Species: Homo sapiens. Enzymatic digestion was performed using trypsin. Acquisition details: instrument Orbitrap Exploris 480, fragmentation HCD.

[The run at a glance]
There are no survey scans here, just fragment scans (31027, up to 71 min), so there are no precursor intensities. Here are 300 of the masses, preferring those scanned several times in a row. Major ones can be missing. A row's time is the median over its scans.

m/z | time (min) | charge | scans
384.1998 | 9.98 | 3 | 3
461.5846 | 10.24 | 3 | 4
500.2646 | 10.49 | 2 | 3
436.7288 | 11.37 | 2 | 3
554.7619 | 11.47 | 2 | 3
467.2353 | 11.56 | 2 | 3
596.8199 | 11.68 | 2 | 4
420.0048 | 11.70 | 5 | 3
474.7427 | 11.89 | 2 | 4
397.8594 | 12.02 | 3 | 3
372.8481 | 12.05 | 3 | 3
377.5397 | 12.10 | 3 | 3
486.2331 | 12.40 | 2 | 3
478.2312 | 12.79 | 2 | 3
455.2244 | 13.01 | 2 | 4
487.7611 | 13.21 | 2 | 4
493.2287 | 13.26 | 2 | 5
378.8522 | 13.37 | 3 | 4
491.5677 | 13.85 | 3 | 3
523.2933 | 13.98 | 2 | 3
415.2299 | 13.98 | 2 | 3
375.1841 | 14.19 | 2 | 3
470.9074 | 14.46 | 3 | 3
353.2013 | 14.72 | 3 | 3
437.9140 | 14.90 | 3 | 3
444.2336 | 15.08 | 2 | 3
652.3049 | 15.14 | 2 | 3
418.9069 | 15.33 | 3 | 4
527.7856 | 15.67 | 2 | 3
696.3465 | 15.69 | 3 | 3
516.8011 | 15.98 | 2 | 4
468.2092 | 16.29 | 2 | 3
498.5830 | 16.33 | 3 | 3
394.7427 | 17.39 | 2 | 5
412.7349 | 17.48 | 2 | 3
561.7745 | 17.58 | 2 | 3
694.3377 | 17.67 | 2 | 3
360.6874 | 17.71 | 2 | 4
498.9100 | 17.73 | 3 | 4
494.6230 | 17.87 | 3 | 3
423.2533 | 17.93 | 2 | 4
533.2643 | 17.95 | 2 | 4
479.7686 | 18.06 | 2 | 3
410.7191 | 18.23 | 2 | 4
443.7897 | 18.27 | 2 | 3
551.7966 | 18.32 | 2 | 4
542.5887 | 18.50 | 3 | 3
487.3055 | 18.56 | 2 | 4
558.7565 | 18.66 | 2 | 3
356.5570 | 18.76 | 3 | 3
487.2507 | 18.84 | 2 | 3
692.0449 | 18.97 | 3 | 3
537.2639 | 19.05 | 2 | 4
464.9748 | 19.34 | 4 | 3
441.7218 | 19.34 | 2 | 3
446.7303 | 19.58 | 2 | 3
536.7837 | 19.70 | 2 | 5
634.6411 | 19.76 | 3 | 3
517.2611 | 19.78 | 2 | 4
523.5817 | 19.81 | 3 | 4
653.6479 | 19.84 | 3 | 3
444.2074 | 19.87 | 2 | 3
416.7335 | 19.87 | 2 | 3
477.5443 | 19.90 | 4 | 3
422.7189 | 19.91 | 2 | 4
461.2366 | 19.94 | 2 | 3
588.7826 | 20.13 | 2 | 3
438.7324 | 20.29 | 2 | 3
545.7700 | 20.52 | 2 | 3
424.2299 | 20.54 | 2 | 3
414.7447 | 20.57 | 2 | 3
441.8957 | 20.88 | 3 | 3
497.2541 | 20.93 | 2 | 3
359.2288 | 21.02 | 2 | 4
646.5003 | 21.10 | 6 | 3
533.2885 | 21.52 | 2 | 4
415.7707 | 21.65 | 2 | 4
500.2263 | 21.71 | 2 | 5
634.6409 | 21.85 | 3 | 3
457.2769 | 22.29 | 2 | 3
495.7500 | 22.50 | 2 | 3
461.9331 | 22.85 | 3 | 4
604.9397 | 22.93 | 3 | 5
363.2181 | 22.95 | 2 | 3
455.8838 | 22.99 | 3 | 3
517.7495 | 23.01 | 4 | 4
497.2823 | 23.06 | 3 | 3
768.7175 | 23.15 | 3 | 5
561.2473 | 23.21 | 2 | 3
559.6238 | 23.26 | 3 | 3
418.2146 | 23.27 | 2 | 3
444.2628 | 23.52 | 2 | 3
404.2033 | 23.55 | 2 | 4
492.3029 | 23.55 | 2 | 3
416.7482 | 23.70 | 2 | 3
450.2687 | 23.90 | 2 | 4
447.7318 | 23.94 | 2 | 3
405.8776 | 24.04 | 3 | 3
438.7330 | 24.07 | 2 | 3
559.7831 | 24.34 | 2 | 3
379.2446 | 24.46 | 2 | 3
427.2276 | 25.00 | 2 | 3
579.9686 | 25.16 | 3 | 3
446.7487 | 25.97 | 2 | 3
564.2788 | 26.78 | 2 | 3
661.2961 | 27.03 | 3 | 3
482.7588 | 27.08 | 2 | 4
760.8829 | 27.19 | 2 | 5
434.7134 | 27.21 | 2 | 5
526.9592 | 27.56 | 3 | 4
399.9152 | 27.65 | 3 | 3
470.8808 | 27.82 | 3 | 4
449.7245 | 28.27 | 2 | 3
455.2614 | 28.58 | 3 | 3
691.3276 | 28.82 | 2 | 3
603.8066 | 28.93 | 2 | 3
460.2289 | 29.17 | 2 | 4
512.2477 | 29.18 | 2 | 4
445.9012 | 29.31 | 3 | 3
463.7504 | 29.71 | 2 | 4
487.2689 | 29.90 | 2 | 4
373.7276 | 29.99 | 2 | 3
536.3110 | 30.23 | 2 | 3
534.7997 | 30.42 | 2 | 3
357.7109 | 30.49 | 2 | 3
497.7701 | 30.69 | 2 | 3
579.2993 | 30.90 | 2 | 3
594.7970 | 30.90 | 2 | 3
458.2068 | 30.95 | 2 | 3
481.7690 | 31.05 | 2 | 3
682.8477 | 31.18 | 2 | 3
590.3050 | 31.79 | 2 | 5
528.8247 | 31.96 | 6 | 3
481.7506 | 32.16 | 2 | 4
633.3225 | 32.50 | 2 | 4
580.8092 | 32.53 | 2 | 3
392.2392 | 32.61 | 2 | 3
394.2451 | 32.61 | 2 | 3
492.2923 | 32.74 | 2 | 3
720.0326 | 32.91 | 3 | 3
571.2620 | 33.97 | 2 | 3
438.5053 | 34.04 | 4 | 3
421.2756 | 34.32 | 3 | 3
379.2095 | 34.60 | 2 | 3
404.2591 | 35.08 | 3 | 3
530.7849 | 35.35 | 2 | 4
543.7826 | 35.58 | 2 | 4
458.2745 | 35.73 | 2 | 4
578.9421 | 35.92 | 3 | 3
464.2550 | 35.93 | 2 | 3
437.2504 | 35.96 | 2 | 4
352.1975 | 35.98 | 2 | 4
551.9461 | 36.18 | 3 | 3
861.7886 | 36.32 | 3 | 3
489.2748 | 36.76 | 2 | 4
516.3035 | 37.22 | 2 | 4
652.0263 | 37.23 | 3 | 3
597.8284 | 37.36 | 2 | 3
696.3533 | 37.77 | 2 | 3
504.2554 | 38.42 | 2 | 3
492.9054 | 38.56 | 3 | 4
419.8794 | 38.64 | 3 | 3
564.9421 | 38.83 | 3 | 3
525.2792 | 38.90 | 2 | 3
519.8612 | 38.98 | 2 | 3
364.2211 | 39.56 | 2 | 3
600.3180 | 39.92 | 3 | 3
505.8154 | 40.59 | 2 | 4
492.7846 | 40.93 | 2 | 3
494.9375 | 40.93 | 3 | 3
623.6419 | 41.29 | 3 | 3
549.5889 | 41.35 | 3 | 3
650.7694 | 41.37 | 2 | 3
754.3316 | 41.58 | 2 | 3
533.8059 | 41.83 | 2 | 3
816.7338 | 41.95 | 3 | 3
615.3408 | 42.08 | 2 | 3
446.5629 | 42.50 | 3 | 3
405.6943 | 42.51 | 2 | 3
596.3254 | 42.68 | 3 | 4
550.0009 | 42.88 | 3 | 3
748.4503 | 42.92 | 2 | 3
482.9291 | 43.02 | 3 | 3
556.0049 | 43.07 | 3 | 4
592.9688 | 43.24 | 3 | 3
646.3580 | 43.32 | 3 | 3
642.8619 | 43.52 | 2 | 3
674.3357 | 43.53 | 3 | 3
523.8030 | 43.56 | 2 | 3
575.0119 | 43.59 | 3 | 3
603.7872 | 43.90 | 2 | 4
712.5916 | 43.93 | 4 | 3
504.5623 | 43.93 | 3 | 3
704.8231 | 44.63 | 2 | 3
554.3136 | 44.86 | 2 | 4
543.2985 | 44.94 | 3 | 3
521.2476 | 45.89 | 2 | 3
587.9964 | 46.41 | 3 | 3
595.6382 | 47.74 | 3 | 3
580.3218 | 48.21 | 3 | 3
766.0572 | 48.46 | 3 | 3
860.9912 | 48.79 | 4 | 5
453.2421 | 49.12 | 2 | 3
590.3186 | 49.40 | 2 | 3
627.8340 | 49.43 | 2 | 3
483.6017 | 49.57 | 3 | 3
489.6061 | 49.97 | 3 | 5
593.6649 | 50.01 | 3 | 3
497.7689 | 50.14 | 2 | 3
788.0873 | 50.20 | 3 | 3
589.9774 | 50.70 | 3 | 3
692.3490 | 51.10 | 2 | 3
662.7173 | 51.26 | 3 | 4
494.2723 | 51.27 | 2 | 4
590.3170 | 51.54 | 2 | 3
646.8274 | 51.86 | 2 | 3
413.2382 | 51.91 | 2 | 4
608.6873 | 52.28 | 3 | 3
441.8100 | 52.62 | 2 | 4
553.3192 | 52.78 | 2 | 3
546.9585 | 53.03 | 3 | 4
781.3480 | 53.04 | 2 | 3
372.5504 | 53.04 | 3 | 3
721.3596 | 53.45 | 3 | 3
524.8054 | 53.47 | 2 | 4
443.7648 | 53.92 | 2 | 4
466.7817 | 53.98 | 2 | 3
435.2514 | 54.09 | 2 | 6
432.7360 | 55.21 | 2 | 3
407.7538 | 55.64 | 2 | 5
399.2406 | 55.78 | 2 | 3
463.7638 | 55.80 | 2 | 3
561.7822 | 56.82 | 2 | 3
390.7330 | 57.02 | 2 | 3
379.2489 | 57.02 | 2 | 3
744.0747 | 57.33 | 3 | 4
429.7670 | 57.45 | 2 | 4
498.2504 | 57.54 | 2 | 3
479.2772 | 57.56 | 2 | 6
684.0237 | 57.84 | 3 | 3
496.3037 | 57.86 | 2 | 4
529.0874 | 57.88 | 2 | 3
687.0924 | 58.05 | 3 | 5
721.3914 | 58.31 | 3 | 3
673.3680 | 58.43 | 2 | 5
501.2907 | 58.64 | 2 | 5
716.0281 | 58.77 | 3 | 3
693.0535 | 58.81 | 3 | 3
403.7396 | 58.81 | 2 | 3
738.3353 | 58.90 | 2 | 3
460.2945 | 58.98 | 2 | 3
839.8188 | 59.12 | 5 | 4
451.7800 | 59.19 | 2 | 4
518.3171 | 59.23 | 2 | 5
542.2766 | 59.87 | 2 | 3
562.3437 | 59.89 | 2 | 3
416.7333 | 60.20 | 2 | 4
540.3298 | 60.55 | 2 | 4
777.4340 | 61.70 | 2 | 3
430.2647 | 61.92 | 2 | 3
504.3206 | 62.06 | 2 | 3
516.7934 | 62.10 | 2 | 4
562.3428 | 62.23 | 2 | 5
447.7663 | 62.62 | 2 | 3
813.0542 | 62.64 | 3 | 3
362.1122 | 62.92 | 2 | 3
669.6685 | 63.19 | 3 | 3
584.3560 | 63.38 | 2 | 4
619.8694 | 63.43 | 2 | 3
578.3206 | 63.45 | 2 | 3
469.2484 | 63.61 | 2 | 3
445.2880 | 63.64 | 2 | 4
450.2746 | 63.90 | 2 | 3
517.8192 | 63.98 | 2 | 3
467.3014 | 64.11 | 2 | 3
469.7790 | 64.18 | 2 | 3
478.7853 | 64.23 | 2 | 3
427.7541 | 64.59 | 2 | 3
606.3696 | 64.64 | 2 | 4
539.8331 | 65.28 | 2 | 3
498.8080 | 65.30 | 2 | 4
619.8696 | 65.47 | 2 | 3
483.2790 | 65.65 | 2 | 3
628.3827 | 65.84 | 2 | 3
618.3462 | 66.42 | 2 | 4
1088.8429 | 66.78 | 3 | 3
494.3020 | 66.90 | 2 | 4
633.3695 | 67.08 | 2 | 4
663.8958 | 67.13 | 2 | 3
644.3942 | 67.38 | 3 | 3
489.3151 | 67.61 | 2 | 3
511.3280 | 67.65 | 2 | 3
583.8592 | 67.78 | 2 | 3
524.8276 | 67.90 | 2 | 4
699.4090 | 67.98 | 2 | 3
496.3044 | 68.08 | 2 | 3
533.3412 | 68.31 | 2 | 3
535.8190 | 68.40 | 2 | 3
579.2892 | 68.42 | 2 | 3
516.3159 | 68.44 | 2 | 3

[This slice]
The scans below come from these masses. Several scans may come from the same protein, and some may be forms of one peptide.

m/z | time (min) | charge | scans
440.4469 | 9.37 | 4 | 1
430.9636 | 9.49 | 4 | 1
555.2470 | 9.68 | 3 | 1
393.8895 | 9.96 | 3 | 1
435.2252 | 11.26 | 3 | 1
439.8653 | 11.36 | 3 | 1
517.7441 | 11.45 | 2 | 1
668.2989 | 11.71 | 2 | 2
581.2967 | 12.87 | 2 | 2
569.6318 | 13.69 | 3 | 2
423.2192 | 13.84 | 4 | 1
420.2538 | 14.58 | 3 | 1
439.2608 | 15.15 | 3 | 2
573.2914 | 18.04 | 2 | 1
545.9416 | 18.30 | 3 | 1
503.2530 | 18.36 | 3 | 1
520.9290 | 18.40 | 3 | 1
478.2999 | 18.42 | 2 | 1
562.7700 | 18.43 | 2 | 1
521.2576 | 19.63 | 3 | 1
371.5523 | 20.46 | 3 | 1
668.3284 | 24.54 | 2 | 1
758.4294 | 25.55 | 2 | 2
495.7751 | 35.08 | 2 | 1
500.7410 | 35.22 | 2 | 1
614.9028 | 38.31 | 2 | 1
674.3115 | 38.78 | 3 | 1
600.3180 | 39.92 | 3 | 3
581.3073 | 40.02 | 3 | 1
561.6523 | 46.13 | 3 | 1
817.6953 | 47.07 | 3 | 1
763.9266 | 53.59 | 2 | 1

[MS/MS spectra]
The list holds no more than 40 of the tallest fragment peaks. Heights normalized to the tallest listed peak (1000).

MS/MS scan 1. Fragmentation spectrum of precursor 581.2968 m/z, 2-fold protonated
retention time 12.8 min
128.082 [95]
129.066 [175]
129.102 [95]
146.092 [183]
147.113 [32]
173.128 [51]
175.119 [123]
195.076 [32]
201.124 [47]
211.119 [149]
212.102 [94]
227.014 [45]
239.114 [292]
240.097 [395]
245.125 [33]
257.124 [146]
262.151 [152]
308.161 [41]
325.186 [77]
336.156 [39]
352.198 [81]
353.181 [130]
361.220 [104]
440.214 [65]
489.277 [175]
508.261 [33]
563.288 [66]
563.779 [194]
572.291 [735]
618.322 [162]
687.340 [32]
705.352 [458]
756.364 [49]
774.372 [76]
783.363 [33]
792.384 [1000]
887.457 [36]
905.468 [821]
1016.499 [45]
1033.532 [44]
Peak identities: 173.128 = int LS-CO; 175.119 = y1; 201.124 = int LS; 239.114 = b2-H2O; 240.097 = b2-NH3; 245.125 = y2-NH3; 257.124 = b2; 262.151 = y2; 352.198 = b3-H2O; 353.181 = y6^2+; 361.220 = y3; 440.214 = b4-NH3; 489.277 = y4; 508.261 = y9-H2O^2+; 572.291 = precursor-H2O^2+; 618.322 = y5; 687.340 = y6-H2O; 705.352 = y6; 774.372 = y7-H2O; 783.363 = b7-H2O; 792.384 = y7; 887.457 = y8-H2O; 905.468 = y8; 1016.499 = y9-NH3; 1033.532 = y9
Peptide: QQLSSEQVSR
P(correct): 0.99
Next best: none
Source protein: RNA-binding protein 28 (RBM28, Q9NW13)

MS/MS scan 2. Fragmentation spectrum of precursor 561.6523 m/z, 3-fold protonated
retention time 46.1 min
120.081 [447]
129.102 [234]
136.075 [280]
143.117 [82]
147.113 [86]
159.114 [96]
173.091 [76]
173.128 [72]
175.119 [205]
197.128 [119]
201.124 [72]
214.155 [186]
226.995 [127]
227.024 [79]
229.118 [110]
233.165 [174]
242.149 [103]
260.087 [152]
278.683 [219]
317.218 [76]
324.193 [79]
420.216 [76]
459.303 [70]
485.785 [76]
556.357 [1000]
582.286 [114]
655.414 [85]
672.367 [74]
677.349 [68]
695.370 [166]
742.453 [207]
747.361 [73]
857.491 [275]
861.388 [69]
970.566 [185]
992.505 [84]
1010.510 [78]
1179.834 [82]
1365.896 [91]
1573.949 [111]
Peak identities: 175.119 = y1; 197.128 = int VP; 201.124 = int LD-CO; 214.155 = a2; 229.118 = int LD; 242.149 = b2; 260.087 = int SDG; 278.683 = y5^2+; 324.193 = b3-NH3; 459.303 = y4; 485.785 = y9^2+; 556.357 = y5; 582.286 = b6-H2O; 655.414 = y6; 695.370 = b7-H2O; 742.453 = y7; 857.491 = y8; 970.566 = y9; 1010.510 = b10-H2O
Peptide: QLVSDGLLDSVPGVKR
P(correct): 0.99
Next best: none
Source protein: BEN domain-containing protein 3 (BEND3, Q5T5X7)

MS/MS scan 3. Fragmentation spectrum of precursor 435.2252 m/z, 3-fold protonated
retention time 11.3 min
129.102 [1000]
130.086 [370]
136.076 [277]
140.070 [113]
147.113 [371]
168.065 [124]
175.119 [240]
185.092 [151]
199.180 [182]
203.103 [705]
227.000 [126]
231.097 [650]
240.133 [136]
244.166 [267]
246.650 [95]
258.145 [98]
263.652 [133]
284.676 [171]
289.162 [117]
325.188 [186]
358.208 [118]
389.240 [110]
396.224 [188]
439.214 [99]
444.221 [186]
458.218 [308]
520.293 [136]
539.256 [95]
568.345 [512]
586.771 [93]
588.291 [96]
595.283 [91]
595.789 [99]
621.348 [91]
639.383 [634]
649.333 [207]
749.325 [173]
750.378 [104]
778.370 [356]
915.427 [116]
Peak identities: 129.102 = y1-H2O; 130.086 = y1-NH3; 136.076 = immonium Y; 147.113 = y1; 258.145 = y2-H2O; 263.652 = y4^2+; 389.240 = y3; 458.218 = b7^2+; 520.293 = b4; 595.789 = y9^2+; 649.333 = b5; 750.378 = a6; 778.370 = b6; 915.427 = b7
Peptide: IRSYEEHLEK
P(correct): 0.99
Next best: none
Source protein: Small ribosomal subunit protein uS15m (MRPS15, P82914)

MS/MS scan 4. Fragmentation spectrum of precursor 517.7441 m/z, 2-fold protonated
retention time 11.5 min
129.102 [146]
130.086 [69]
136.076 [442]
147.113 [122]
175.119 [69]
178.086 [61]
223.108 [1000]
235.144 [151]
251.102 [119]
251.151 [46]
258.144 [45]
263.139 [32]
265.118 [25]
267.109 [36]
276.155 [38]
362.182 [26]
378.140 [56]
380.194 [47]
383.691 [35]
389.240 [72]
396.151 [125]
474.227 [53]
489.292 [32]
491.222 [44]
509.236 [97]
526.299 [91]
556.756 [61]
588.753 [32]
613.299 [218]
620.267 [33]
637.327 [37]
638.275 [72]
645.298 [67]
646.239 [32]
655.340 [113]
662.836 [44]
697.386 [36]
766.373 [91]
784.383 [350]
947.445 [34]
Peak identities: 129.102 = y1-H2O; 130.086 = y1-NH3; 136.076 = immonium Y; 147.113 = y1; 223.108 = a2; 251.102 = b2; 251.151 = int HL; 258.144 = y2-H2O; 267.109 = int EH; 276.155 = y2; 362.182 = int EHL-H2O; 378.140 = int EEH-H2O; 380.194 = int EHL; 383.691 = y6-H2O^2+; 389.240 = y3; 396.151 = int EEH; 474.227 = y7^2+; 509.236 = int EEHL; 526.299 = y4; 637.327 = y5-H2O; 655.340 = y5; 766.373 = y6-H2O; 784.383 = y6; 947.445 = y7
Peptide: SYEEHLEK
P(correct): 0.99
Next best: none
Source protein: Small ribosomal subunit protein uS15m (MRPS15, P82914)

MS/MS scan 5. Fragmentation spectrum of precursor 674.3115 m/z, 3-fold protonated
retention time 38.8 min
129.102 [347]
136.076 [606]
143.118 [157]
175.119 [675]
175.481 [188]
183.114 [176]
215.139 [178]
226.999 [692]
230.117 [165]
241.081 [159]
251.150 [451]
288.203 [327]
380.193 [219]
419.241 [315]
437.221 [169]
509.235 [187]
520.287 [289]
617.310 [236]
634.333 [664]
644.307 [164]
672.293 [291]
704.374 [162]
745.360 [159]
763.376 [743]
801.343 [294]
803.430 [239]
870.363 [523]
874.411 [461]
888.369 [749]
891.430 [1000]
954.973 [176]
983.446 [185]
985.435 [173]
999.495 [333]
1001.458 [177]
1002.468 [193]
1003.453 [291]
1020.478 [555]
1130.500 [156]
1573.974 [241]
Peak identities: 136.076 = immonium Y; 175.119 = y1; 251.150 = b2; 288.203 = y2; 380.193 = b3; 419.241 = y3; 509.235 = b4; 520.287 = y4; 617.310 = y5-NH3; 634.333 = y5; 644.307 = a5; 672.293 = b5; 745.360 = y6-H2O; 763.376 = y6; 801.343 = b6; 870.363 = b7-H2O; 874.411 = y7-NH3; 888.369 = b7; 891.430 = y7; 983.446 = b8-H2O; 1001.458 = b8; 1002.468 = y8-H2O; 1003.453 = y8-NH3; 1020.478 = y8; 1130.500 = b9
Peptide: LHEEYESLEQENTMLR
P(correct): 0.99
Next best: none
Source protein: Basic leucine zipper transcriptional factor ATF-like 3 (BATF3, Q9NR55)

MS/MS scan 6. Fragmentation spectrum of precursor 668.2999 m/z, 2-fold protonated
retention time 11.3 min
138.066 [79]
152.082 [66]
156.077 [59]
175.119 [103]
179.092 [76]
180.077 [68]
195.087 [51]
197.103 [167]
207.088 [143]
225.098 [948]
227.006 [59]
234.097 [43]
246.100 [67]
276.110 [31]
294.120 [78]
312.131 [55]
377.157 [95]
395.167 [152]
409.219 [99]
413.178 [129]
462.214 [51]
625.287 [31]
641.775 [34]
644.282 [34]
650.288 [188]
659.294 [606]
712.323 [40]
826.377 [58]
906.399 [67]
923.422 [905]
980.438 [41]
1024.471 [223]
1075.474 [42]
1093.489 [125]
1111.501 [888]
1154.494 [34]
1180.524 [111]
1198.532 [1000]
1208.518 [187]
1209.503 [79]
Peak identities: 175.119 = y1; 197.103 = a2; 207.088 = b2-H2O; 225.098 = b2; 294.120 = b3-H2O; 312.131 = b3; 395.167 = b4-H2O; 409.219 = y3; 413.178 = b4; 462.214 = y8^2+; 625.287 = y5; 659.294 = precursor-H2O^2+; 712.323 = y6; 906.399 = y8-NH3; 923.422 = y8; 1024.471 = y9; 1093.489 = y10-H2O; 1111.501 = y10; 1180.524 = y11-H2O; 1198.532 = y11
Peptide: HSSTPNSSEFSR
P(correct): 0.99
Next best: none
Source protein: Protein SREK1IP1 (SREK1IP1, Q8N9Q2)

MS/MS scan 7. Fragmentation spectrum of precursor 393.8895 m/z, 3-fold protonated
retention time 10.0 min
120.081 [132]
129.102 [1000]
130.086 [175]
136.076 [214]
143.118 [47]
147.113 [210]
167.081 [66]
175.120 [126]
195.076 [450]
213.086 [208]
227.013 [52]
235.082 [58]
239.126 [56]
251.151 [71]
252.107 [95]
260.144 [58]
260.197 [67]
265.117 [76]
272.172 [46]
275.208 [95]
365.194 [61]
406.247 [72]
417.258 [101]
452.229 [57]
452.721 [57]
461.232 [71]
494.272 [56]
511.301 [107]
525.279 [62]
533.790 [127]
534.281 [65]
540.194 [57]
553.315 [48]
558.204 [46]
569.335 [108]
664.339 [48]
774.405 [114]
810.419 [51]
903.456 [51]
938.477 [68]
Peak identities: 120.081 = immonium F; 129.102 = y1-H2O; 130.086 = y1-NH3; 147.113 = y1; 275.208 = y2; 406.247 = y3; 461.232 = y7-NH3^2+; 525.279 = y8-NH3^2+; 533.790 = y8^2+; 553.315 = y4; 810.419 = y6; 938.477 = y7
Peptide: IKQEQFMKK
P(correct): 0.99
Next best: none
Source protein: Small ribosomal subunit protein uS15m (MRPS15, P82914)

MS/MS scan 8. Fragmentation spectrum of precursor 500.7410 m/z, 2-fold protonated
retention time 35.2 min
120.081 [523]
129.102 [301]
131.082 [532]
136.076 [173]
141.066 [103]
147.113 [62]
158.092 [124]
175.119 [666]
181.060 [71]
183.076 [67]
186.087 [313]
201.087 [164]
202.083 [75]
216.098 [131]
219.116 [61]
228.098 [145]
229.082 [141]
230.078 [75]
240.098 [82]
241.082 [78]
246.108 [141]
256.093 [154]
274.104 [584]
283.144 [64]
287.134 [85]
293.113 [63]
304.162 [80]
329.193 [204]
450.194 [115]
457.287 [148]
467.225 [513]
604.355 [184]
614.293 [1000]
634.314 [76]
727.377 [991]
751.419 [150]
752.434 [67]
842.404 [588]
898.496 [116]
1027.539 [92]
Peak identities: 120.081 = immonium F; 131.082 = a1; 136.076 = immonium Y; 158.092 = y1-NH3; 175.119 = y1; 246.108 = a2; 256.093 = b2-H2O; 274.104 = b2; 287.134 = y2-NH3; 293.113 = int YE; 304.162 = y2; 450.194 = y3-NH3; 467.225 = y3; 614.293 = y4; 727.377 = y5; 842.404 = y6
Peptide: (cam)-TDLFYER
P(correct): 0.90
Next best: none
Source protein: PHD finger-like domain-containing protein 5A (PHF5A, Q7RTV0)

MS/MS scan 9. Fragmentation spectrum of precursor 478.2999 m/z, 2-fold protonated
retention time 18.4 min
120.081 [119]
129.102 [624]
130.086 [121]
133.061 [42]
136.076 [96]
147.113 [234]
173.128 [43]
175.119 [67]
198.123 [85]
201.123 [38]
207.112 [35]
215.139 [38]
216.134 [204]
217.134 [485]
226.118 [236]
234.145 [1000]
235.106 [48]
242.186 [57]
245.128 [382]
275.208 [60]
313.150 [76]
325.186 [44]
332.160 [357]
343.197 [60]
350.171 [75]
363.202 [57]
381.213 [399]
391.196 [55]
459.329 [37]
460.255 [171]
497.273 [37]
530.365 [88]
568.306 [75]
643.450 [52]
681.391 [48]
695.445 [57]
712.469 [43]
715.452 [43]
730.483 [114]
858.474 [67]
Peak identities: 129.102 = y1-H2O; 130.086 = y1-NH3; 147.113 = y1; 198.123 = a3; 226.118 = b3; 275.208 = y2; 313.150 = b4; 343.197 = int SLAA; 459.329 = y4; 497.273 = b6; 530.365 = y5; 568.306 = b7; 643.450 = y6; 681.391 = b8; 712.469 = y7-H2O; 730.483 = y7
Peptide: S(-h2o)GVSLAALKK
P(correct): 0.85
Next best: other (0.15)
Source protein: Histone H1.4 (H1-4, P10412) (or a close relative)

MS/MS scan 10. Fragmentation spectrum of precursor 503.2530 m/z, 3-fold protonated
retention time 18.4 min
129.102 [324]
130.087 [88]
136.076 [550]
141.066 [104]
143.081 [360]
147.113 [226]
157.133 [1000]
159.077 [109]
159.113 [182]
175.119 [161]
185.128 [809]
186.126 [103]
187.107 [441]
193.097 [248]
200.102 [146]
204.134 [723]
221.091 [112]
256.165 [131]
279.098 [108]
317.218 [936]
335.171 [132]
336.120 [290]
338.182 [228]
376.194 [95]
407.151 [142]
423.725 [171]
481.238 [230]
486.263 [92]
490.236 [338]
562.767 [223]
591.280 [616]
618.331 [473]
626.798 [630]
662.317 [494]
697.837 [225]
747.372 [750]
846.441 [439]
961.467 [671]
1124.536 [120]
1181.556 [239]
Peak identities: 136.076 = immonium Y; 143.081 = int AA; 157.133 = a2; 175.119 = y1; 185.128 = b2; 193.097 = int GY-CO; 200.102 = int AAG; 221.091 = int GY; 256.165 = b3; 279.098 = int YD; 336.120 = int GYD; 376.194 = y3; 423.725 = y7^2+; 481.238 = y8^2+; 490.236 = y4; 562.767 = y9^2+; 591.280 = y10^2+; 618.331 = y5; 626.798 = y11^2+; 662.317 = b7; 697.837 = y13^2+; 747.372 = y6; 846.441 = y7; 961.467 = y8; 1124.536 = y9; 1181.556 = y10
Peptide: LAAAGYDVEKNNSR
P(correct): 0.99
Next best: none
Source protein: Histone H1.4 (H1-4, P10412) (or a close relative)

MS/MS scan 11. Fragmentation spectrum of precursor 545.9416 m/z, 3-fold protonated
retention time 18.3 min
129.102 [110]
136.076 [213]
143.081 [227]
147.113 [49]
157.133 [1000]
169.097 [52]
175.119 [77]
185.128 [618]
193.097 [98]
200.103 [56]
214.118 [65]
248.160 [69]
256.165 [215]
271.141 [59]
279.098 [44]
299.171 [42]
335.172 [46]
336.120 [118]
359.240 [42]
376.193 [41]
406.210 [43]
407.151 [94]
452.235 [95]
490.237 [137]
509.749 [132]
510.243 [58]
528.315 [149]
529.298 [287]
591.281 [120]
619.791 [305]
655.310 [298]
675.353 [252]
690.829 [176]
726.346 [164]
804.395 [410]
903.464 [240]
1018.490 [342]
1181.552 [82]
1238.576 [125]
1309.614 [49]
Compared with scan 10, the neutral mass is about 128.07 Da heavier. Shared peaks include scan 10's y1, y3 and y4. Moved by the same mass, divided by the ion's charge: scan 10's y10 to 1309.614 (y11 here), y10^2+ to 655.310 (y11^2+ here), y11^2+ to 690.829 (y12^2+ here).
Peak identities: 136.076 = immonium Y; 143.081 = int AA; 157.133 = a2; 175.119 = y1; 185.128 = b2; 200.103 = int AAG; 214.118 = int AAA; 256.165 = b3; 271.141 = int AAAG; 279.098 = int YD; 336.120 = int GYD; 376.193 = y3; 452.235 = y7^2+; 490.237 = y4; 509.749 = y8^2+; 591.281 = y9^2+; 619.791 = y10^2+; 655.310 = y11^2+; 675.353 = y5; 690.829 = y12^2+; 726.346 = y13^2+; 804.395 = y6; 903.464 = y7; 1018.490 = y8; 1181.552 = y9; 1238.576 = y10; 1309.614 = y11
Peptide: ALAAAGYDVEK(cam)NNSR
P(correct): 0.90
Next best: none
Source protein: Histone H1.4 (H1-4, P10412) (or a close relative)

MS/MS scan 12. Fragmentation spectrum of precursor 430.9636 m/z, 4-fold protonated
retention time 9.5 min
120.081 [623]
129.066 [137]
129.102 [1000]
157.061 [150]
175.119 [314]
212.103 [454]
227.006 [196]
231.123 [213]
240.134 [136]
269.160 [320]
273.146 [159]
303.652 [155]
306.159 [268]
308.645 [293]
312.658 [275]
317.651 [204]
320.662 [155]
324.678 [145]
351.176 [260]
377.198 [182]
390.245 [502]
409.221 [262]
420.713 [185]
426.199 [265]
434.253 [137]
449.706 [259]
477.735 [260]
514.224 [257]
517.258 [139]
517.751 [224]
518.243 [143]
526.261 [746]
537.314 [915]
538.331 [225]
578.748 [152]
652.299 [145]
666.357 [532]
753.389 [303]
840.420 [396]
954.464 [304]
Peak identities: 120.081 = immonium F; 129.102 = y1-H2O; 212.103 = int PN; 240.134 = b2-H2O; 269.160 = y4^2+; 324.678 = y5-H2O^2+; 351.176 = y9^3+; 377.198 = y6^2+; 390.245 = y3; 420.713 = y7^2+; 477.735 = y8^2+; 517.258 = y9-H2O^2+; 517.751 = y9-NH3^2+; 526.261 = y9^2+; 537.314 = y4; 652.299 = b6-H2O; 666.357 = y5; 753.389 = y6; 840.420 = y7; 954.464 = y8
Peptide: EKHSSTPNSSEFSRK
P(correct): 0.99
Next best: none
Source protein: Protein SREK1IP1 (SREK1IP1, Q8N9Q2)

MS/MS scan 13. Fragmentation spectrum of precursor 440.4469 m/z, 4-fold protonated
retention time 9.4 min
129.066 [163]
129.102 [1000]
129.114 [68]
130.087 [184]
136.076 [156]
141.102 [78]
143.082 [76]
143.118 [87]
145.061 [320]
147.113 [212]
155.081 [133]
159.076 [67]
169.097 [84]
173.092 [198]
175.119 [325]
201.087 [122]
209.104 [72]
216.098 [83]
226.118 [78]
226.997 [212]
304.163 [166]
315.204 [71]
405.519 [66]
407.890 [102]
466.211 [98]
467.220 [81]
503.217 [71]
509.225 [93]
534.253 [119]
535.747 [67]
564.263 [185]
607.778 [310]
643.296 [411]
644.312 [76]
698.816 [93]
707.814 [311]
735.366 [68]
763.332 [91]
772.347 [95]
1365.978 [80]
Peak identities: 129.066 = int GA; 129.114 = immonium R; 145.061 = b2; 159.076 = int AS; 173.092 = int AE-CO; 175.119 = y1; 201.087 = int AE; 216.098 = b3; 304.163 = y2; 405.519 = y10^3+; 467.220 = y7^2+; 534.253 = y4; 535.747 = y8^2+; 564.263 = y9^2+; 607.778 = y10^2+; 643.296 = y11^2+; 698.816 = y12-H2O^2+; 707.814 = y12^2+; 763.332 = y13-H2O^2+; 772.347 = y13^2+
Peptide: SGAEEASGHRQDTEER
P(correct): 0.99
Next best: none
Source protein: Nucleolar MIF4G domain-containing protein 1 (NOM1, Q5C9Z4)

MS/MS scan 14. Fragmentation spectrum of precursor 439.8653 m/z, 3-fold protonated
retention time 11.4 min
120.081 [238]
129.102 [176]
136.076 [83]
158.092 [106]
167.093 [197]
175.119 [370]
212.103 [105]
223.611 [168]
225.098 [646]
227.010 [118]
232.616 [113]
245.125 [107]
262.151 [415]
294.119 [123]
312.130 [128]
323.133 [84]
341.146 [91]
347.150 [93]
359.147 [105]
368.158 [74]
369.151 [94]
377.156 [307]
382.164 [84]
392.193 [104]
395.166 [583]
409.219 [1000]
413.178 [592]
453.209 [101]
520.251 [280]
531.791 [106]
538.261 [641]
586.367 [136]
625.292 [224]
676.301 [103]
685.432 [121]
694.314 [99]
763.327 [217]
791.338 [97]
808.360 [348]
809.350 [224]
Compared with scan 6, this peptide measures about 18.01 Da lighter. Shared peaks include that scan's b2, b3, b4, y1, y3 and y5. Shifted by that mass, divided by the ion's charge: scan 6's y6 to 694.314, y8^2+ to 453.209.
Peak identities: 120.081 = immonium F; 158.092 = y1-NH3; 175.119 = y1; 212.103 = int PN; 225.098 = b2; 245.125 = y2-NH3; 262.151 = y2; 294.119 = b3-H2O; 312.130 = b3; 347.150 = b7^2+; 368.158 = int PNS(-h2o)S; 392.193 = y3-NH3; 395.166 = b4-H2O; 409.219 = y3; 413.178 = b4; 453.209 = y8^2+; 520.251 = y4-H2O; 538.261 = y4; 625.292 = y5; 676.301 = y6-H2O; 694.314 = y6; 791.338 = y7-NH3; 808.360 = y7
Peptide: HSSTPNS(-h2o)SEFSR
P(correct): 0.90
Next best: none
Source protein: Protein SREK1IP1 (SREK1IP1, Q8N9Q2)

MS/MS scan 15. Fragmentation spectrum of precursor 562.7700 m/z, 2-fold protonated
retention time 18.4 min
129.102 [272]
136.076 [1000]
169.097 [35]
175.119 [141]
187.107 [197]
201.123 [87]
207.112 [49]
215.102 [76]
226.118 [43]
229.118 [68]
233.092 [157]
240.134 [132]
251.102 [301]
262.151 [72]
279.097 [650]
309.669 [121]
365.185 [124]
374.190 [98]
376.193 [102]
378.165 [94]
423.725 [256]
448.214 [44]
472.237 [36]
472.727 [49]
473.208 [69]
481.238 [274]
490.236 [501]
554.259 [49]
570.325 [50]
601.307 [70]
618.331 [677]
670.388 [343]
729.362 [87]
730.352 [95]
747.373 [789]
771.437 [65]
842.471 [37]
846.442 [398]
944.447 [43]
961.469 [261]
Compared with scan 10, this peptide measures about 383.21 Da lighter. The peaks in common include that scan's y3, y4, y5, y6, y7, y7^2+, y8 and y8^2+. Shifted by that mass: that scan's b7 to 279.097 (b2 here).
Peak identities: 136.076 = immonium Y; 175.119 = y1; 187.107 = int DV-CO; 201.123 = int VE-CO; 215.102 = int DV; 229.118 = int VE; 251.102 = a2; 262.151 = y2; 279.097 = b2; 309.669 = y5^2+; 365.185 = y6-H2O^2+; 374.190 = y6^2+; 376.193 = y3; 378.165 = b3; 423.725 = y7^2+; 472.237 = y8-H2O^2+; 472.727 = y8-NH3^2+; 473.208 = y4-NH3; 481.238 = y8^2+; 490.236 = y4; 554.259 = precursor-NH3^2+; 601.307 = y5-NH3; 618.331 = y5; 729.362 = y6-H2O; 730.352 = y6-NH3; 747.373 = y6; 846.442 = y7; 944.447 = y8-NH3; 961.469 = y8
Peptide: YDVEKNNSR
P(correct): 0.99
Next best: none
Source protein: Histone H1.4 (H1-4, P10412) (or a close relative)

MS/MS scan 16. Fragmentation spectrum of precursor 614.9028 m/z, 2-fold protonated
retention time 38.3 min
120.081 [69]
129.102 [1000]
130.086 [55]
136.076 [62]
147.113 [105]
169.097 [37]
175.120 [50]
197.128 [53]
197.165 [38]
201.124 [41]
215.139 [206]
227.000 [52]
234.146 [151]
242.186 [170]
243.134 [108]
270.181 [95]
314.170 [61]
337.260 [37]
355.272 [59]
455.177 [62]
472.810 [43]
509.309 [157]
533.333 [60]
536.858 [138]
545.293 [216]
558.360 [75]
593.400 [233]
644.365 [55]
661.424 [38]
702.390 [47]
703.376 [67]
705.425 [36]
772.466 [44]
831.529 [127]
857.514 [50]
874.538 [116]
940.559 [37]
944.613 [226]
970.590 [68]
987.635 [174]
Peak identities: 129.102 = y1-H2O; 130.086 = y1-NH3; 147.113 = y1; 234.146 = y2; 242.186 = b2; 337.260 = b3-H2O; 355.272 = b3; 533.333 = y5; 558.360 = y10^2+; 857.514 = y8-NH3; 874.538 = y8; 970.590 = y9-NH3; 987.635 = y9
Peptide: IKLGLK(carb)SLVSK
P(correct): 0.30
Next best: IKLGIK(carb)SLVSK (0.30); other (0.40)
Source protein: Histone H1.4 (H1-4, P10412) (or a close relative), if the peptide is right

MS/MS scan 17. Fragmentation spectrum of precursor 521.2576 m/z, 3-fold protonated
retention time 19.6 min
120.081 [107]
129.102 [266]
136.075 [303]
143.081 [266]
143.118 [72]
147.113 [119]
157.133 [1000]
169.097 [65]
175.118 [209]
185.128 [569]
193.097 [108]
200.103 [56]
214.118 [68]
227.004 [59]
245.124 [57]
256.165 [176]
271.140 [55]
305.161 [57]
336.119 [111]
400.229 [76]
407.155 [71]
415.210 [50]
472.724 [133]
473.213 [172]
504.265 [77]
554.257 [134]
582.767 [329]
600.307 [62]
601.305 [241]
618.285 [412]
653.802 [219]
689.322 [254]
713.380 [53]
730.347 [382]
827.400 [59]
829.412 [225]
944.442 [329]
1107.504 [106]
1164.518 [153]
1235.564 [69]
Peak identities: 136.075 = immonium Y; 143.081 = int AA; 157.133 = a2; 175.118 = y1; 185.128 = b2; 200.103 = int AAG; 214.118 = int AAA; 245.124 = y2-NH3; 256.165 = b3; 271.140 = int AAAG; 336.119 = int GYD; 407.155 = int AGYD; 415.210 = y7^2+; 472.724 = y8^2+; 473.213 = y4; 554.257 = y9^2+; 582.767 = y10^2+; 600.307 = b7-H2O; 601.305 = y5; 618.285 = y11^2+; 653.802 = y12^2+; 689.322 = y13^2+; 730.347 = y6; 829.412 = y7; 944.442 = y8; 1107.504 = y9; 1164.518 = y10; 1235.564 = y11
Peptide: ALAAAGYDVEKNN(-nh3)SR
P(correct): 0.35
Next best: ALAAAGYDVEKN(-nh3)NSR (0.35); other (0.30)
Source protein: Histone H1.4 (H1-4, P10412) (or a close relative), if the peptide is right

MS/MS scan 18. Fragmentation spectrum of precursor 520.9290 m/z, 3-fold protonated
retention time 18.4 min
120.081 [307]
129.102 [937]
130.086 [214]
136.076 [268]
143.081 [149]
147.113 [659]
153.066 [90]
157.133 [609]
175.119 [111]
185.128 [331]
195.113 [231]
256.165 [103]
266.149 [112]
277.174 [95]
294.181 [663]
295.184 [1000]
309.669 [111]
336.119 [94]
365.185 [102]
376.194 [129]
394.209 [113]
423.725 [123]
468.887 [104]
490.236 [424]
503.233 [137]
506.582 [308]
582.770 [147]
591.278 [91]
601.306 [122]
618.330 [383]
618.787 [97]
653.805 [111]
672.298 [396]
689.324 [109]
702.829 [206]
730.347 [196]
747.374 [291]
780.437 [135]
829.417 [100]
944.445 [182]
Against scan 11, the neutral mass is about 75.04 Da lighter. Shared peaks include scan 11's b2, b3, y1, y3 and y4.
Peak identities: 136.076 = immonium Y; 157.133 = a2; 175.119 = y1; 185.128 = b2; 256.165 = b3; 309.669 = y5^2+; 365.185 = y6-H2O^2+; 376.194 = y3; 423.725 = y7^2+; 490.236 = y4; 601.306 = y5-NH3; 618.330 = b7; 730.347 = y6-NH3; 747.374 = y6; 829.417 = y7-NH3
Peptide: ALAAAGYD(-h2o)VEKNNSR
P(correct): 0.50
Next best: other (0.50)
Source protein: Histone H1.4 (H1-4, P10412) (or a close relative), if the peptide is right

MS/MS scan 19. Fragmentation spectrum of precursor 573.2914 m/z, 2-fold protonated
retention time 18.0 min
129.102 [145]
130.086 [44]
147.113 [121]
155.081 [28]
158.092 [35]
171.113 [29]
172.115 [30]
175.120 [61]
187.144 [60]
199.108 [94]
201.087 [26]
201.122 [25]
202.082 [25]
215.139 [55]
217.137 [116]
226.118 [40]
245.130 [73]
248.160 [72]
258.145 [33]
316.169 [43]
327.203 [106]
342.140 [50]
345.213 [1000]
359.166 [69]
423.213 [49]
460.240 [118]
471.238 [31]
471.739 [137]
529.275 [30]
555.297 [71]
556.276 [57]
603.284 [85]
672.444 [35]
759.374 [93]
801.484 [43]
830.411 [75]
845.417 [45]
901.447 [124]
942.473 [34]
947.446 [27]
Peak identities: 158.092 = y1-NH3; 175.120 = y1; 217.137 = a2; 245.130 = b2; 316.169 = b3; 603.284 = y6; 759.374 = y8; 830.411 = y9; 901.447 = y10
Peptide: MLAAGVGGQGER
P(correct): 0.90
Next best: none
Source protein: Isoform 2 of Histone deacetylase complex subunit SAP18 (SAP18, O00422-2)

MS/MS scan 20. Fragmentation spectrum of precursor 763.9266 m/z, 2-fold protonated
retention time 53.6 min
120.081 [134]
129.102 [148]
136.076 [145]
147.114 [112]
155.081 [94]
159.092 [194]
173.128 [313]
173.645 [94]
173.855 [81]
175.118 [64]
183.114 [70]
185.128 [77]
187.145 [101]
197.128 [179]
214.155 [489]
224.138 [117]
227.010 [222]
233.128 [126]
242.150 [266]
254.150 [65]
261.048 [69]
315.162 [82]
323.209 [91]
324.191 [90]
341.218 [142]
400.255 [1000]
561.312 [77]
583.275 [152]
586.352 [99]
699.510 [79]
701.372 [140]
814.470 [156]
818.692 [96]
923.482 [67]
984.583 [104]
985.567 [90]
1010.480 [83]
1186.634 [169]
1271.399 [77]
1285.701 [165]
Against scan 2, this peptide measures about 156.10 Da lighter. Shared peaks include scan 2's b2. Moved by the same mass: scan 2's y5 to 400.255 (y4 here), y7 to 586.352 (y6 here), y9 to 814.470 (y8 here).
Peak identities: 129.102 = y1-H2O; 147.114 = y1; 155.081 = int PG; 197.128 = int VP; 214.155 = a2; 224.138 = b2-H2O; 242.150 = b2; 254.150 = int VPG; 323.209 = b3-H2O; 324.191 = b3-NH3; 341.218 = b3; 400.255 = y4; 583.275 = b6-NH3; 586.352 = y6; 701.372 = y7; 814.470 = y8; 923.482 = b9-H2O; 984.583 = y10; 1186.634 = y12; 1285.701 = y13
Peptide: QLVSDGLLDSVPGVK
P(correct): 0.99
Next best: none
Source protein: BEN domain-containing protein 3 (BEND3, Q5T5X7)

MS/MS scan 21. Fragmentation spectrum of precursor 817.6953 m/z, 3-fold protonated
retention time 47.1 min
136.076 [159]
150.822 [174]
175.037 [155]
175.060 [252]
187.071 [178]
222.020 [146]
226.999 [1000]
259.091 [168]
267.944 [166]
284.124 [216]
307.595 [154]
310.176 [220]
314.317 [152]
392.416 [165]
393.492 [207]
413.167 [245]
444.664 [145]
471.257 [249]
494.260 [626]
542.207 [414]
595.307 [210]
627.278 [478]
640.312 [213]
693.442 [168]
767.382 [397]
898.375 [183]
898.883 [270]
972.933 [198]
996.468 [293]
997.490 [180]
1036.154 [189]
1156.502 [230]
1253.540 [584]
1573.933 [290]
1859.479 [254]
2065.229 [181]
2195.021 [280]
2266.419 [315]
Peak identities: 136.076 = immonium Y; 284.124 = int PGE; 310.176 = y2; 413.167 = int PGEE; 471.257 = b5; 494.260 = y4; 542.207 = int PGEEE; 595.307 = y5; 627.278 = y11^2+; 640.312 = b6-NH3; 767.382 = y7; 996.468 = y9; 1156.502 = y10; 1253.540 = y11
Peptide: SLGNVWPGEEEPC(cam)NDATTPSYK
P(correct): 0.90
Next best: none
Source protein: BEN domain-containing protein 3 (BEND3, Q5T5X7)

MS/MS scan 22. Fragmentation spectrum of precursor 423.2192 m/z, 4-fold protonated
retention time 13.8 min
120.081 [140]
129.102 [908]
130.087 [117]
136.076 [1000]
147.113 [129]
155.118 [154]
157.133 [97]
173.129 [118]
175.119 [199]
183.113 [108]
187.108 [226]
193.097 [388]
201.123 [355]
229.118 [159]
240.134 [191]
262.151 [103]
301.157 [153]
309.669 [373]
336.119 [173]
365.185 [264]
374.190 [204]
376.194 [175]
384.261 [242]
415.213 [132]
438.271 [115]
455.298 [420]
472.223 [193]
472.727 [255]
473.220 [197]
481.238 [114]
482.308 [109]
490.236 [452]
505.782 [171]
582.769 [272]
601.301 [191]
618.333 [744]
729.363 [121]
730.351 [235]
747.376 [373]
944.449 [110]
Peak identities: no assignments
Peptide: unassigned

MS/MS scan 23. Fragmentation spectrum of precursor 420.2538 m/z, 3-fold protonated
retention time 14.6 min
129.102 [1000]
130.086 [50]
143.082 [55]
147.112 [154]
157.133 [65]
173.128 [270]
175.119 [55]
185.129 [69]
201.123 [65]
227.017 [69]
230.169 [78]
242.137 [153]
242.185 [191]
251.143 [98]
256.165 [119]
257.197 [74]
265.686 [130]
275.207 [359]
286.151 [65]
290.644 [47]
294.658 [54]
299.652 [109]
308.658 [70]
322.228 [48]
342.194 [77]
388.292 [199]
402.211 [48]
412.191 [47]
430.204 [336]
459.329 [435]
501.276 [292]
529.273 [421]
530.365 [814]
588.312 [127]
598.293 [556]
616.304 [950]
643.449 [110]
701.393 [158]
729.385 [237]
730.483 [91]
Compared with scan 9, this peptide measures about 303.15 Da heavier. Recurring here: scan 9's y1, y2, y4, y5, y6 and y7. Moved by the same mass: that scan's b3 to 529.273 (b5 here), b4 to 616.304 (b6 here).
Peak identities: 129.102 = y1-H2O; 130.086 = y1-NH3; 143.082 = int AA; 147.112 = y1; 157.133 = int LA-CO; 173.128 = int SL-CO; 185.129 = int LA; 201.123 = int SL; 230.169 = y4^2+; 242.185 = int LK; 256.165 = int LAA; 257.197 = y2-H2O; 265.686 = y5^2+; 275.207 = y2; 286.151 = b2; 299.652 = b6-H2O^2+; 308.658 = b6^2+; 322.228 = y6^2+; 388.292 = y3; 402.211 = a4; 412.191 = b4-H2O; 430.204 = b4; 459.329 = y4; 501.276 = a5; 529.273 = b5; 530.365 = y5; 588.312 = a6; 598.293 = b6-H2O; 616.304 = b6; 643.449 = y6; 701.393 = a7; 729.385 = b7; 730.483 = y7
Peptide: ERSGVSLAALKK
P(correct): 0.99
Next best: none
Source protein: Histone H1.4 (H1-4, P10412) (or a close relative)

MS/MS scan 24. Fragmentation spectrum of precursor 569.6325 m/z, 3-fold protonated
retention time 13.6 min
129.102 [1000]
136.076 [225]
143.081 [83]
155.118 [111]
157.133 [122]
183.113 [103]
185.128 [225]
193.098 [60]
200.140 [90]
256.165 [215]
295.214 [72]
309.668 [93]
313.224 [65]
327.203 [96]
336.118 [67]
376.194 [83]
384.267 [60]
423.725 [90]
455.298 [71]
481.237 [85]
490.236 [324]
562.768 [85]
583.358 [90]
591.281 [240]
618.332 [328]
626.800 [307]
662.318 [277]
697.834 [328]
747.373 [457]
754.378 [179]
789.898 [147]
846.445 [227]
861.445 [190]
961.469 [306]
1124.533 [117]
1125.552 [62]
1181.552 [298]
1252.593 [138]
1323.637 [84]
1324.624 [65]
Relative to scan 10, this peptide measures about 199.14 Da heavier. Recurring here: that scan's y8, y8^2+, y9, y9^2+, y10, y10^2+, y11^2+ and y13^2+. Moved by the same mass: scan 10's b3 to 455.298 (b5 here), b7 to 861.445 (b9 here).
Peak identities: 136.076 = immonium Y; 143.081 = int AA; 157.133 = int AL-CO; 183.113 = b2-NH3; 185.128 = int AL; 200.140 = b2; 256.165 = int ALA; 295.214 = b3-H2O; 309.668 = y5^2+; 313.224 = b3; 327.203 = int ALAA; 336.118 = int GYD; 376.194 = y3; 423.725 = y7^2+; 455.298 = b5; 481.237 = y8^2+; 490.236 = y4; 562.768 = y9^2+; 583.358 = b7; 591.281 = y10^2+; 618.332 = y5; 626.800 = y11^2+; 662.318 = y12^2+; 697.834 = y13^2+; 747.373 = y6; 754.378 = y14^2+; 789.898 = y15^2+; 846.445 = y7; 861.445 = b9; 961.469 = y8; 1124.533 = y9; 1181.552 = y10; 1252.593 = y11; 1323.637 = y12
Peptide: KALAAAGYDVEKNNSR
P(correct): 0.99
Next best: none
Source protein: Histone H1.4 (H1-4, P10412) (or a close relative)

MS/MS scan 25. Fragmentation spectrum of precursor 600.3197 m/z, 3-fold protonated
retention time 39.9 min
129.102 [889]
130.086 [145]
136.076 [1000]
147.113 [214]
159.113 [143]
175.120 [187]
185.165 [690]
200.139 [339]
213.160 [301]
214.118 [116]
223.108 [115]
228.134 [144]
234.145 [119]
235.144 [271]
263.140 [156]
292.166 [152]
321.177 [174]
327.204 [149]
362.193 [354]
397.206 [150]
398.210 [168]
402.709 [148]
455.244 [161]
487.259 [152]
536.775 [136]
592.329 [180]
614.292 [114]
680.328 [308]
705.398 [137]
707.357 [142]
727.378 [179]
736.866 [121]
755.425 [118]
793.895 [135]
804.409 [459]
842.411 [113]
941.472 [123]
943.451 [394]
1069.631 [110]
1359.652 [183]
Peak identities: 136.076 = immonium Y; 175.120 = y1; 185.165 = a2; 200.139 = int NL-CO; 213.160 = b2; 214.118 = int VN; 228.134 = int NL; 327.204 = b3; 614.292 = y4; 680.328 = y11^2+; 727.378 = y5; 736.866 = y12^2+; 793.895 = y13^2+; 804.409 = b14-NH3^2+; 842.411 = y6; 943.451 = y7; 1359.652 = y11
Peptide: IVNLGSSK(cam)TDLFYER
P(correct): 0.35
Next best: other (0.65)
Source protein: PHD finger-like domain-containing protein 5A (PHF5A, Q7RTV0), if the peptide is right

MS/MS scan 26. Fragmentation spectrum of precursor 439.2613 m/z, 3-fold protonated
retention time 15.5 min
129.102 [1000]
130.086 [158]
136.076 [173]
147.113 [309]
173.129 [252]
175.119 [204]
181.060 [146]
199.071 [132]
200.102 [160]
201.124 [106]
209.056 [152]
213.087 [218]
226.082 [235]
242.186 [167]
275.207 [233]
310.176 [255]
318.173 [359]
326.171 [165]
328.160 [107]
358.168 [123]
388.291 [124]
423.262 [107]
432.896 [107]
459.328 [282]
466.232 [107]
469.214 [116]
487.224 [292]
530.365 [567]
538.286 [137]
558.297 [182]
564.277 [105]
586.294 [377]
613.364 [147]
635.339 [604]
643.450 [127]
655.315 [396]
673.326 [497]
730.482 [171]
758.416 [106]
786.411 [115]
Against scan 23, this peptide measures about 57.02 Da heavier. The peaks in common include scan 23's y1, y2, y3, y4, y5, y6 and y7. Moved by the same mass: that scan's b4 to 487.224, b5 to 586.294, b6 to 673.326, b7 to 786.411.
Peak identities: 129.102 = y1-H2O; 130.086 = y1-NH3; 147.113 = y1; 173.129 = int SL-CO; 201.124 = int SL; 242.186 = int LK; 275.207 = y2; 328.160 = b6-H2O^2+; 388.291 = y3; 459.328 = y4; 469.214 = b4-H2O; 487.224 = b4; 530.365 = y5; 558.297 = a5; 586.294 = b5; 643.450 = y6; 655.315 = b6-H2O; 673.326 = b6; 730.482 = y7; 758.416 = a7; 786.411 = b7
Peptide: (cam)-ERSGVSLAALKK
P(correct): 0.55
Next best: E(cam)RSGVSLAALKK (0.10); other (0.35)
Source protein: Histone H1.4 (H1-4, P10412) (or a close relative), if the peptide is right

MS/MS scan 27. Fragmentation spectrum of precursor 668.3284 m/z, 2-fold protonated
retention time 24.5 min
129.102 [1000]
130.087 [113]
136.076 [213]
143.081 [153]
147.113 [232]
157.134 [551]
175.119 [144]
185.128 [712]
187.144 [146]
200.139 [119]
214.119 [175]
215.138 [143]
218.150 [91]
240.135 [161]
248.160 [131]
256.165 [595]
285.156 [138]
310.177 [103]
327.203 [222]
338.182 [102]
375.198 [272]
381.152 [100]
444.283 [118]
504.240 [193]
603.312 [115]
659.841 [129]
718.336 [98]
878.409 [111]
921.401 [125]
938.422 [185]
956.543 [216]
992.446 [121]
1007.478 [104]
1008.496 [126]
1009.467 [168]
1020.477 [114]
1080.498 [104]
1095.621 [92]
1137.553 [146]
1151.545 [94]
Compared with scan 11, the neutral mass is about 300.16 Da lighter. Shared peaks include that scan's b2 and b3. Shifted by that mass: scan 11's y5 to 375.198 (y3 here), y6 to 504.240 (y4 here), y7 to 603.312 (y5 here), y8 to 718.336 (y6 here), y10 to 938.422 (y8 here).
Peak identities: 136.076 = immonium Y; 143.081 = int AA; 157.134 = a2; 185.128 = b2; 214.119 = int AAA; 256.165 = b3; 327.203 = b4; 375.198 = y3; 504.240 = y4; 603.312 = y5; 718.336 = y6; 921.401 = y8-NH3; 938.422 = y8; 1009.467 = y9; 1080.498 = y10
Peptide: ALAAAGYDVEKNN
P(correct): 0.99
Next best: none
Source protein: Histone H1.4 (H1-4, P10412) (or a close relative)

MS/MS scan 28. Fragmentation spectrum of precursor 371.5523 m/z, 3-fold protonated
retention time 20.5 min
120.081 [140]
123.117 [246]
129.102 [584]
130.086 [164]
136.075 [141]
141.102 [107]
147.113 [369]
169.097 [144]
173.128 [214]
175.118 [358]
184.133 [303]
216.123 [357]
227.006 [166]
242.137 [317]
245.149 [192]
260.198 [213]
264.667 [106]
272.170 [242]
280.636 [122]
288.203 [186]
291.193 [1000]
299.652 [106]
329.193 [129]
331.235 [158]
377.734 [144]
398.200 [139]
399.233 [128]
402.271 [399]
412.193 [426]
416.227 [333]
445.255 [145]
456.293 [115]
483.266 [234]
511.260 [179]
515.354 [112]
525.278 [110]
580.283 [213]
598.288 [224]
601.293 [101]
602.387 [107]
Peak identities: 129.102 = y1-H2O; 130.086 = y1-NH3; 147.113 = y1; 260.198 = y2; 299.652 = b6^2+; 331.235 = y3; 402.271 = y4; 412.193 = b4; 483.266 = a5; 511.260 = b5; 515.354 = y5; 580.283 = b6-H2O; 598.288 = b6; 602.387 = y6
Peptide: (pyro)-ERSGVSLAALK
P(correct): 0.50
Next best: other (0.50)
Source protein: Histone H1.4 (H1-4, P10412) (or a close relative), if the peptide is right

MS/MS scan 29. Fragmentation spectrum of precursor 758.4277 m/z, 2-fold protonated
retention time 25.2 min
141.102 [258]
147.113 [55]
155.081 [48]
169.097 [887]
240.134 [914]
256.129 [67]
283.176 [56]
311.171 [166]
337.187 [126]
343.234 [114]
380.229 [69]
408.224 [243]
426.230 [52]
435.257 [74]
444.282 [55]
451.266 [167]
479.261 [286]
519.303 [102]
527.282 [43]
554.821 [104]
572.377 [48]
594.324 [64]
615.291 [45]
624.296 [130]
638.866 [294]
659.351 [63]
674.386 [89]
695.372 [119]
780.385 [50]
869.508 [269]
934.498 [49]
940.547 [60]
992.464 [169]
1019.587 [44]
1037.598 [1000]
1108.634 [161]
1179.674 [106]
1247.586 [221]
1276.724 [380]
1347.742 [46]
Peak identities: 141.102 = a2; 147.113 = y1; 169.097 = b2; 240.134 = b3; 311.171 = int AAPA; 337.187 = b4; 343.234 = y3; 380.229 = a5; 408.224 = b5; 435.257 = y8^2+; 444.282 = y4; 451.266 = a6; 479.261 = b6; 519.303 = y10^2+; 527.282 = int PAEKT; 554.821 = y11^2+; 572.377 = y5; 594.324 = int PAPAEK; 638.866 = y13^2+; 674.386 = y14^2+; 869.508 = y8; 940.547 = y9; 1019.587 = y10-H2O; 1037.598 = y10; 1108.634 = y11; 1179.674 = y12; 1276.724 = y13
Peptide: PAAPAAPAPAEKTPVK
P(correct): 0.99
Next best: none
Source protein: Histone H1.4 (H1-4, P10412)

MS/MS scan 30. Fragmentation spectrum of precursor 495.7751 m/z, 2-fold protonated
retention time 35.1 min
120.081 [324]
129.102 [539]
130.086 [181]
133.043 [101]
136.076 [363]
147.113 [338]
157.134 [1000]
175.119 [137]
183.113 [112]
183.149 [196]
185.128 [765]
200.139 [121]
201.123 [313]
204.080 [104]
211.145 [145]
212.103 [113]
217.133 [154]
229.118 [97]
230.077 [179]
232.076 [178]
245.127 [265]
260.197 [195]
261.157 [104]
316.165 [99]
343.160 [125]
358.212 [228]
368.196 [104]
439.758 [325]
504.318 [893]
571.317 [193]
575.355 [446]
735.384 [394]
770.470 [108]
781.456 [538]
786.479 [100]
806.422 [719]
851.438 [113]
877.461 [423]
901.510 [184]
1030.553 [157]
Peak identities: 120.081 = immonium F; 129.102 = y1-H2O; 130.086 = y1-NH3; 133.043 = immonium C(cam); 147.113 = y1; 157.134 = a2; 185.128 = b2; 204.080 = int AC(cam)-CO; 217.133 = int PF-CO; 232.076 = int AC(cam); 245.127 = int PF; 260.197 = y2; 261.157 = int FL; 316.165 = int APF; 358.212 = int PFL; 368.196 = y6^2+; 504.318 = y4; 575.355 = y5; 735.384 = y6; 806.422 = y7; 877.461 = y8
Peptide: LAAC(cam)APFLK
P(correct): 0.99
Next best: none
Source protein: Activity-dependent neuroprotector homeobox protein 2 (ADNP2, Q6IQ32)

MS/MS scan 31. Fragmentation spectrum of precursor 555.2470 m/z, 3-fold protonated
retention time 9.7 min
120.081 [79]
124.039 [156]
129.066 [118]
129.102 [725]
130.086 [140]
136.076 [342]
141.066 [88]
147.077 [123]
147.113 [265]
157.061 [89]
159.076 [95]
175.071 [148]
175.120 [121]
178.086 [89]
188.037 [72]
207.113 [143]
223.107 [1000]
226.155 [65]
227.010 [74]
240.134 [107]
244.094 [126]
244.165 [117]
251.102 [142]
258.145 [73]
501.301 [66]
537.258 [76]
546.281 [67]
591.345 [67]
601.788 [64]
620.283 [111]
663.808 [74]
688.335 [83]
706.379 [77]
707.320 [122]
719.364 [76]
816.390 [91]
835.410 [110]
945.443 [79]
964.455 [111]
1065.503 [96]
Peak identities: 129.102 = y1-H2O; 130.086 = y1-NH3; 136.076 = immonium Y; 147.077 = int SS-CO; 147.113 = y1; 157.061 = int SS-H2O; 175.071 = int SS; 223.107 = a2; 251.102 = b2; 258.145 = y2-NH3; 591.345 = y5; 620.283 = y11^2+; 663.808 = y12^2+; 706.379 = y6; 707.320 = y13^2+; 835.410 = y7; 964.455 = y8; 1065.503 = y9
Peptide: SYSSSSTEEDTSKQK
P(correct): 0.99
Next best: none
Source protein: Protein SREK1IP1 (SREK1IP1, Q8N9Q2)

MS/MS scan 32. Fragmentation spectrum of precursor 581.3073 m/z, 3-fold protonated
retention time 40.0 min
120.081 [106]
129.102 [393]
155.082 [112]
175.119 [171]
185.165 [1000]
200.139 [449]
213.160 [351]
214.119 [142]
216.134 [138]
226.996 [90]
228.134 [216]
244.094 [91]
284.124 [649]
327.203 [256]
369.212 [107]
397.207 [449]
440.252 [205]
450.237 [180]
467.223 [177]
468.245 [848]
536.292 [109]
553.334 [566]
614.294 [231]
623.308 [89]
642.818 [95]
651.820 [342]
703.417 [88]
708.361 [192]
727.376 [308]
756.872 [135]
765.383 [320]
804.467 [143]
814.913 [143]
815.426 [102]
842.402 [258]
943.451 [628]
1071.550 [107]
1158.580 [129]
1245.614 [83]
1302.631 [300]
Relative to scan 8, this peptide measures about 741.43 Da heavier. Recurring here: that scan's y1, y3, y4, y5 and y6.
Peak identities: 120.081 = immonium F; 175.119 = y1; 185.165 = a2; 200.139 = int NL-CO; 213.160 = b2; 214.119 = int VN; 216.134 = int SK; 228.134 = int NL; 327.203 = b3; 467.223 = y3; 614.294 = y4; 623.308 = y10^2+; 642.818 = y11-H2O^2+; 651.820 = y11^2+; 708.361 = y12^2+; 727.376 = y5; 756.872 = y13-NH3^2+; 765.383 = y13^2+; 814.913 = y14^2+; 842.402 = y6; 943.451 = y7; 1071.550 = y8; 1158.580 = y9; 1245.614 = y10; 1302.631 = y11
Peptide: IVNLGSSKTDLFYER
P(correct): 0.99
Next best: none
Source protein: PHD finger-like domain-containing protein 5A (PHF5A, Q7RTV0)

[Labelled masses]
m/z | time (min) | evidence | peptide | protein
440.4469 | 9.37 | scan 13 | SGAEEASGHRQDTEER | NOM1
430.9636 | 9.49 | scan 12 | EKHSSTPNSSEFSRK | SREK1IP1
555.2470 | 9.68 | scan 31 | SYSSSSTEEDTSKQK | SREK1IP1
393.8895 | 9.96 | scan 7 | IKQEQFMKK | MRPS15
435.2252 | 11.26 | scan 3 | IRSYEEHLEK | MRPS15
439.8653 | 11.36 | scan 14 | HSSTPNS(-h2o)SEFSR | SREK1IP1
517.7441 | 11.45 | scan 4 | SYEEHLEK | MRPS15
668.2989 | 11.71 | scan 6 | HSSTPNSSEFSR | SREK1IP1
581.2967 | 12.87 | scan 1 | QQLSSEQVSR | RBM28
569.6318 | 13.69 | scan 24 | KALAAAGYDVEKNNSR | H1-4 (or a close relative)
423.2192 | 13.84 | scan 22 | unknown | -
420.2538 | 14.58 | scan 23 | ERSGVSLAALKK | H1-4 (or a close relative)
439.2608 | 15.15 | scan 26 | (cam)-ERSGVSLAALKK (uncertain) | H1-4 (or a close relative), if the peptide is right
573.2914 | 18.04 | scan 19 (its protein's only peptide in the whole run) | MLAAGVGGQGER | SAP18 (rests on one peptide)
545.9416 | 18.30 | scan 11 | ALAAAGYDVEK(cam)NNSR | H1-4 (or a close relative)
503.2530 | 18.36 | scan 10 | LAAAGYDVEKNNSR | H1-4 (or a close relative)
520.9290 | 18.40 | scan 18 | ALAAAGYD(-h2o)VEKNNSR (uncertain) | H1-4 (or a close relative), if the peptide is right
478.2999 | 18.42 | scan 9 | S(-h2o)GVSLAALKK | H1-4 (or a close relative)
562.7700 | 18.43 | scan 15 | YDVEKNNSR | H1-4 (or a close relative)
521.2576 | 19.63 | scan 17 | ALAAAGYDVEKNN(-nh3)SR (only a guess) | H1-4 (or a close relative), if the peptide is right
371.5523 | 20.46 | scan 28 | (pyro)-ERSGVSLAALK (only a guess) | H1-4 (or a close relative), if the peptide is right
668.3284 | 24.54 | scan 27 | ALAAAGYDVEKNN | H1-4 (or a close relative)
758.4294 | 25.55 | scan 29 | PAAPAAPAPAEKTPVK | H1-4
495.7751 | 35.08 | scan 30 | LAAC(cam)APFLK | ADNP2
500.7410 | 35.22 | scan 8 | (cam)-TDLFYER | PHF5A
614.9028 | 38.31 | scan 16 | IKLGLK(carb)SLVSK (only a guess) | H1-4 (or a close relative), if the peptide is right
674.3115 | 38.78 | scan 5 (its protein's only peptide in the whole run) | LHEEYESLEQENTMLR | BATF3 (rests on one peptide)
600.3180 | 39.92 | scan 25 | IVNLGSSK(cam)TDLFYER (only a guess) | PHF5A, if the peptide is right
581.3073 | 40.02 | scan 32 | IVNLGSSKTDLFYER | PHF5A
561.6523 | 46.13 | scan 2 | QLVSDGLLDSVPGVKR | BEND3
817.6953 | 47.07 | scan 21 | SLGNVWPGEEEPC(cam)NDATTPSYK | BEND3
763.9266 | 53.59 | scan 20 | QLVSDGLLDSVPGVK | BEND3

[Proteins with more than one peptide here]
- Scans 2, 20 and 21: 3 peptides of BEN domain-containing protein 3 (BEND3, Q5T5X7). These scans cover residues 59-74 and 107-128 of its 828 residues.
- Scans 3, 4 and 7: 3 peptides of Small ribosomal subunit protein uS15m (MRPS15, P82914). These scans cover residues 106-114 and 136-145 of its 257 residues.
- Scans 6, 12, 14 and 31: 3 peptides of Protein SREK1IP1 (SREK1IP1, Q8N9Q2). These scans cover residues 94-108 and 141-155 of its 155 residues.
- Scans 8 and 32: 2 peptides of PHD finger-like domain-containing protein 5A (PHF5A, Q7RTV0). These scans cover residues 88-102 of its 110 residues. Scan 25 may belong here too.
- Scans 9, 10, 11, 15, 23, 24, 27 and 29: 8 peptides of Histone H1.4 (H1-4, P10412). These scans cover residues 6-21 and 53-79 of its 219 residues. 7 of the peptides could also come from a close relative. Scans 16, 17, 18, 26 and 28 may belong here too.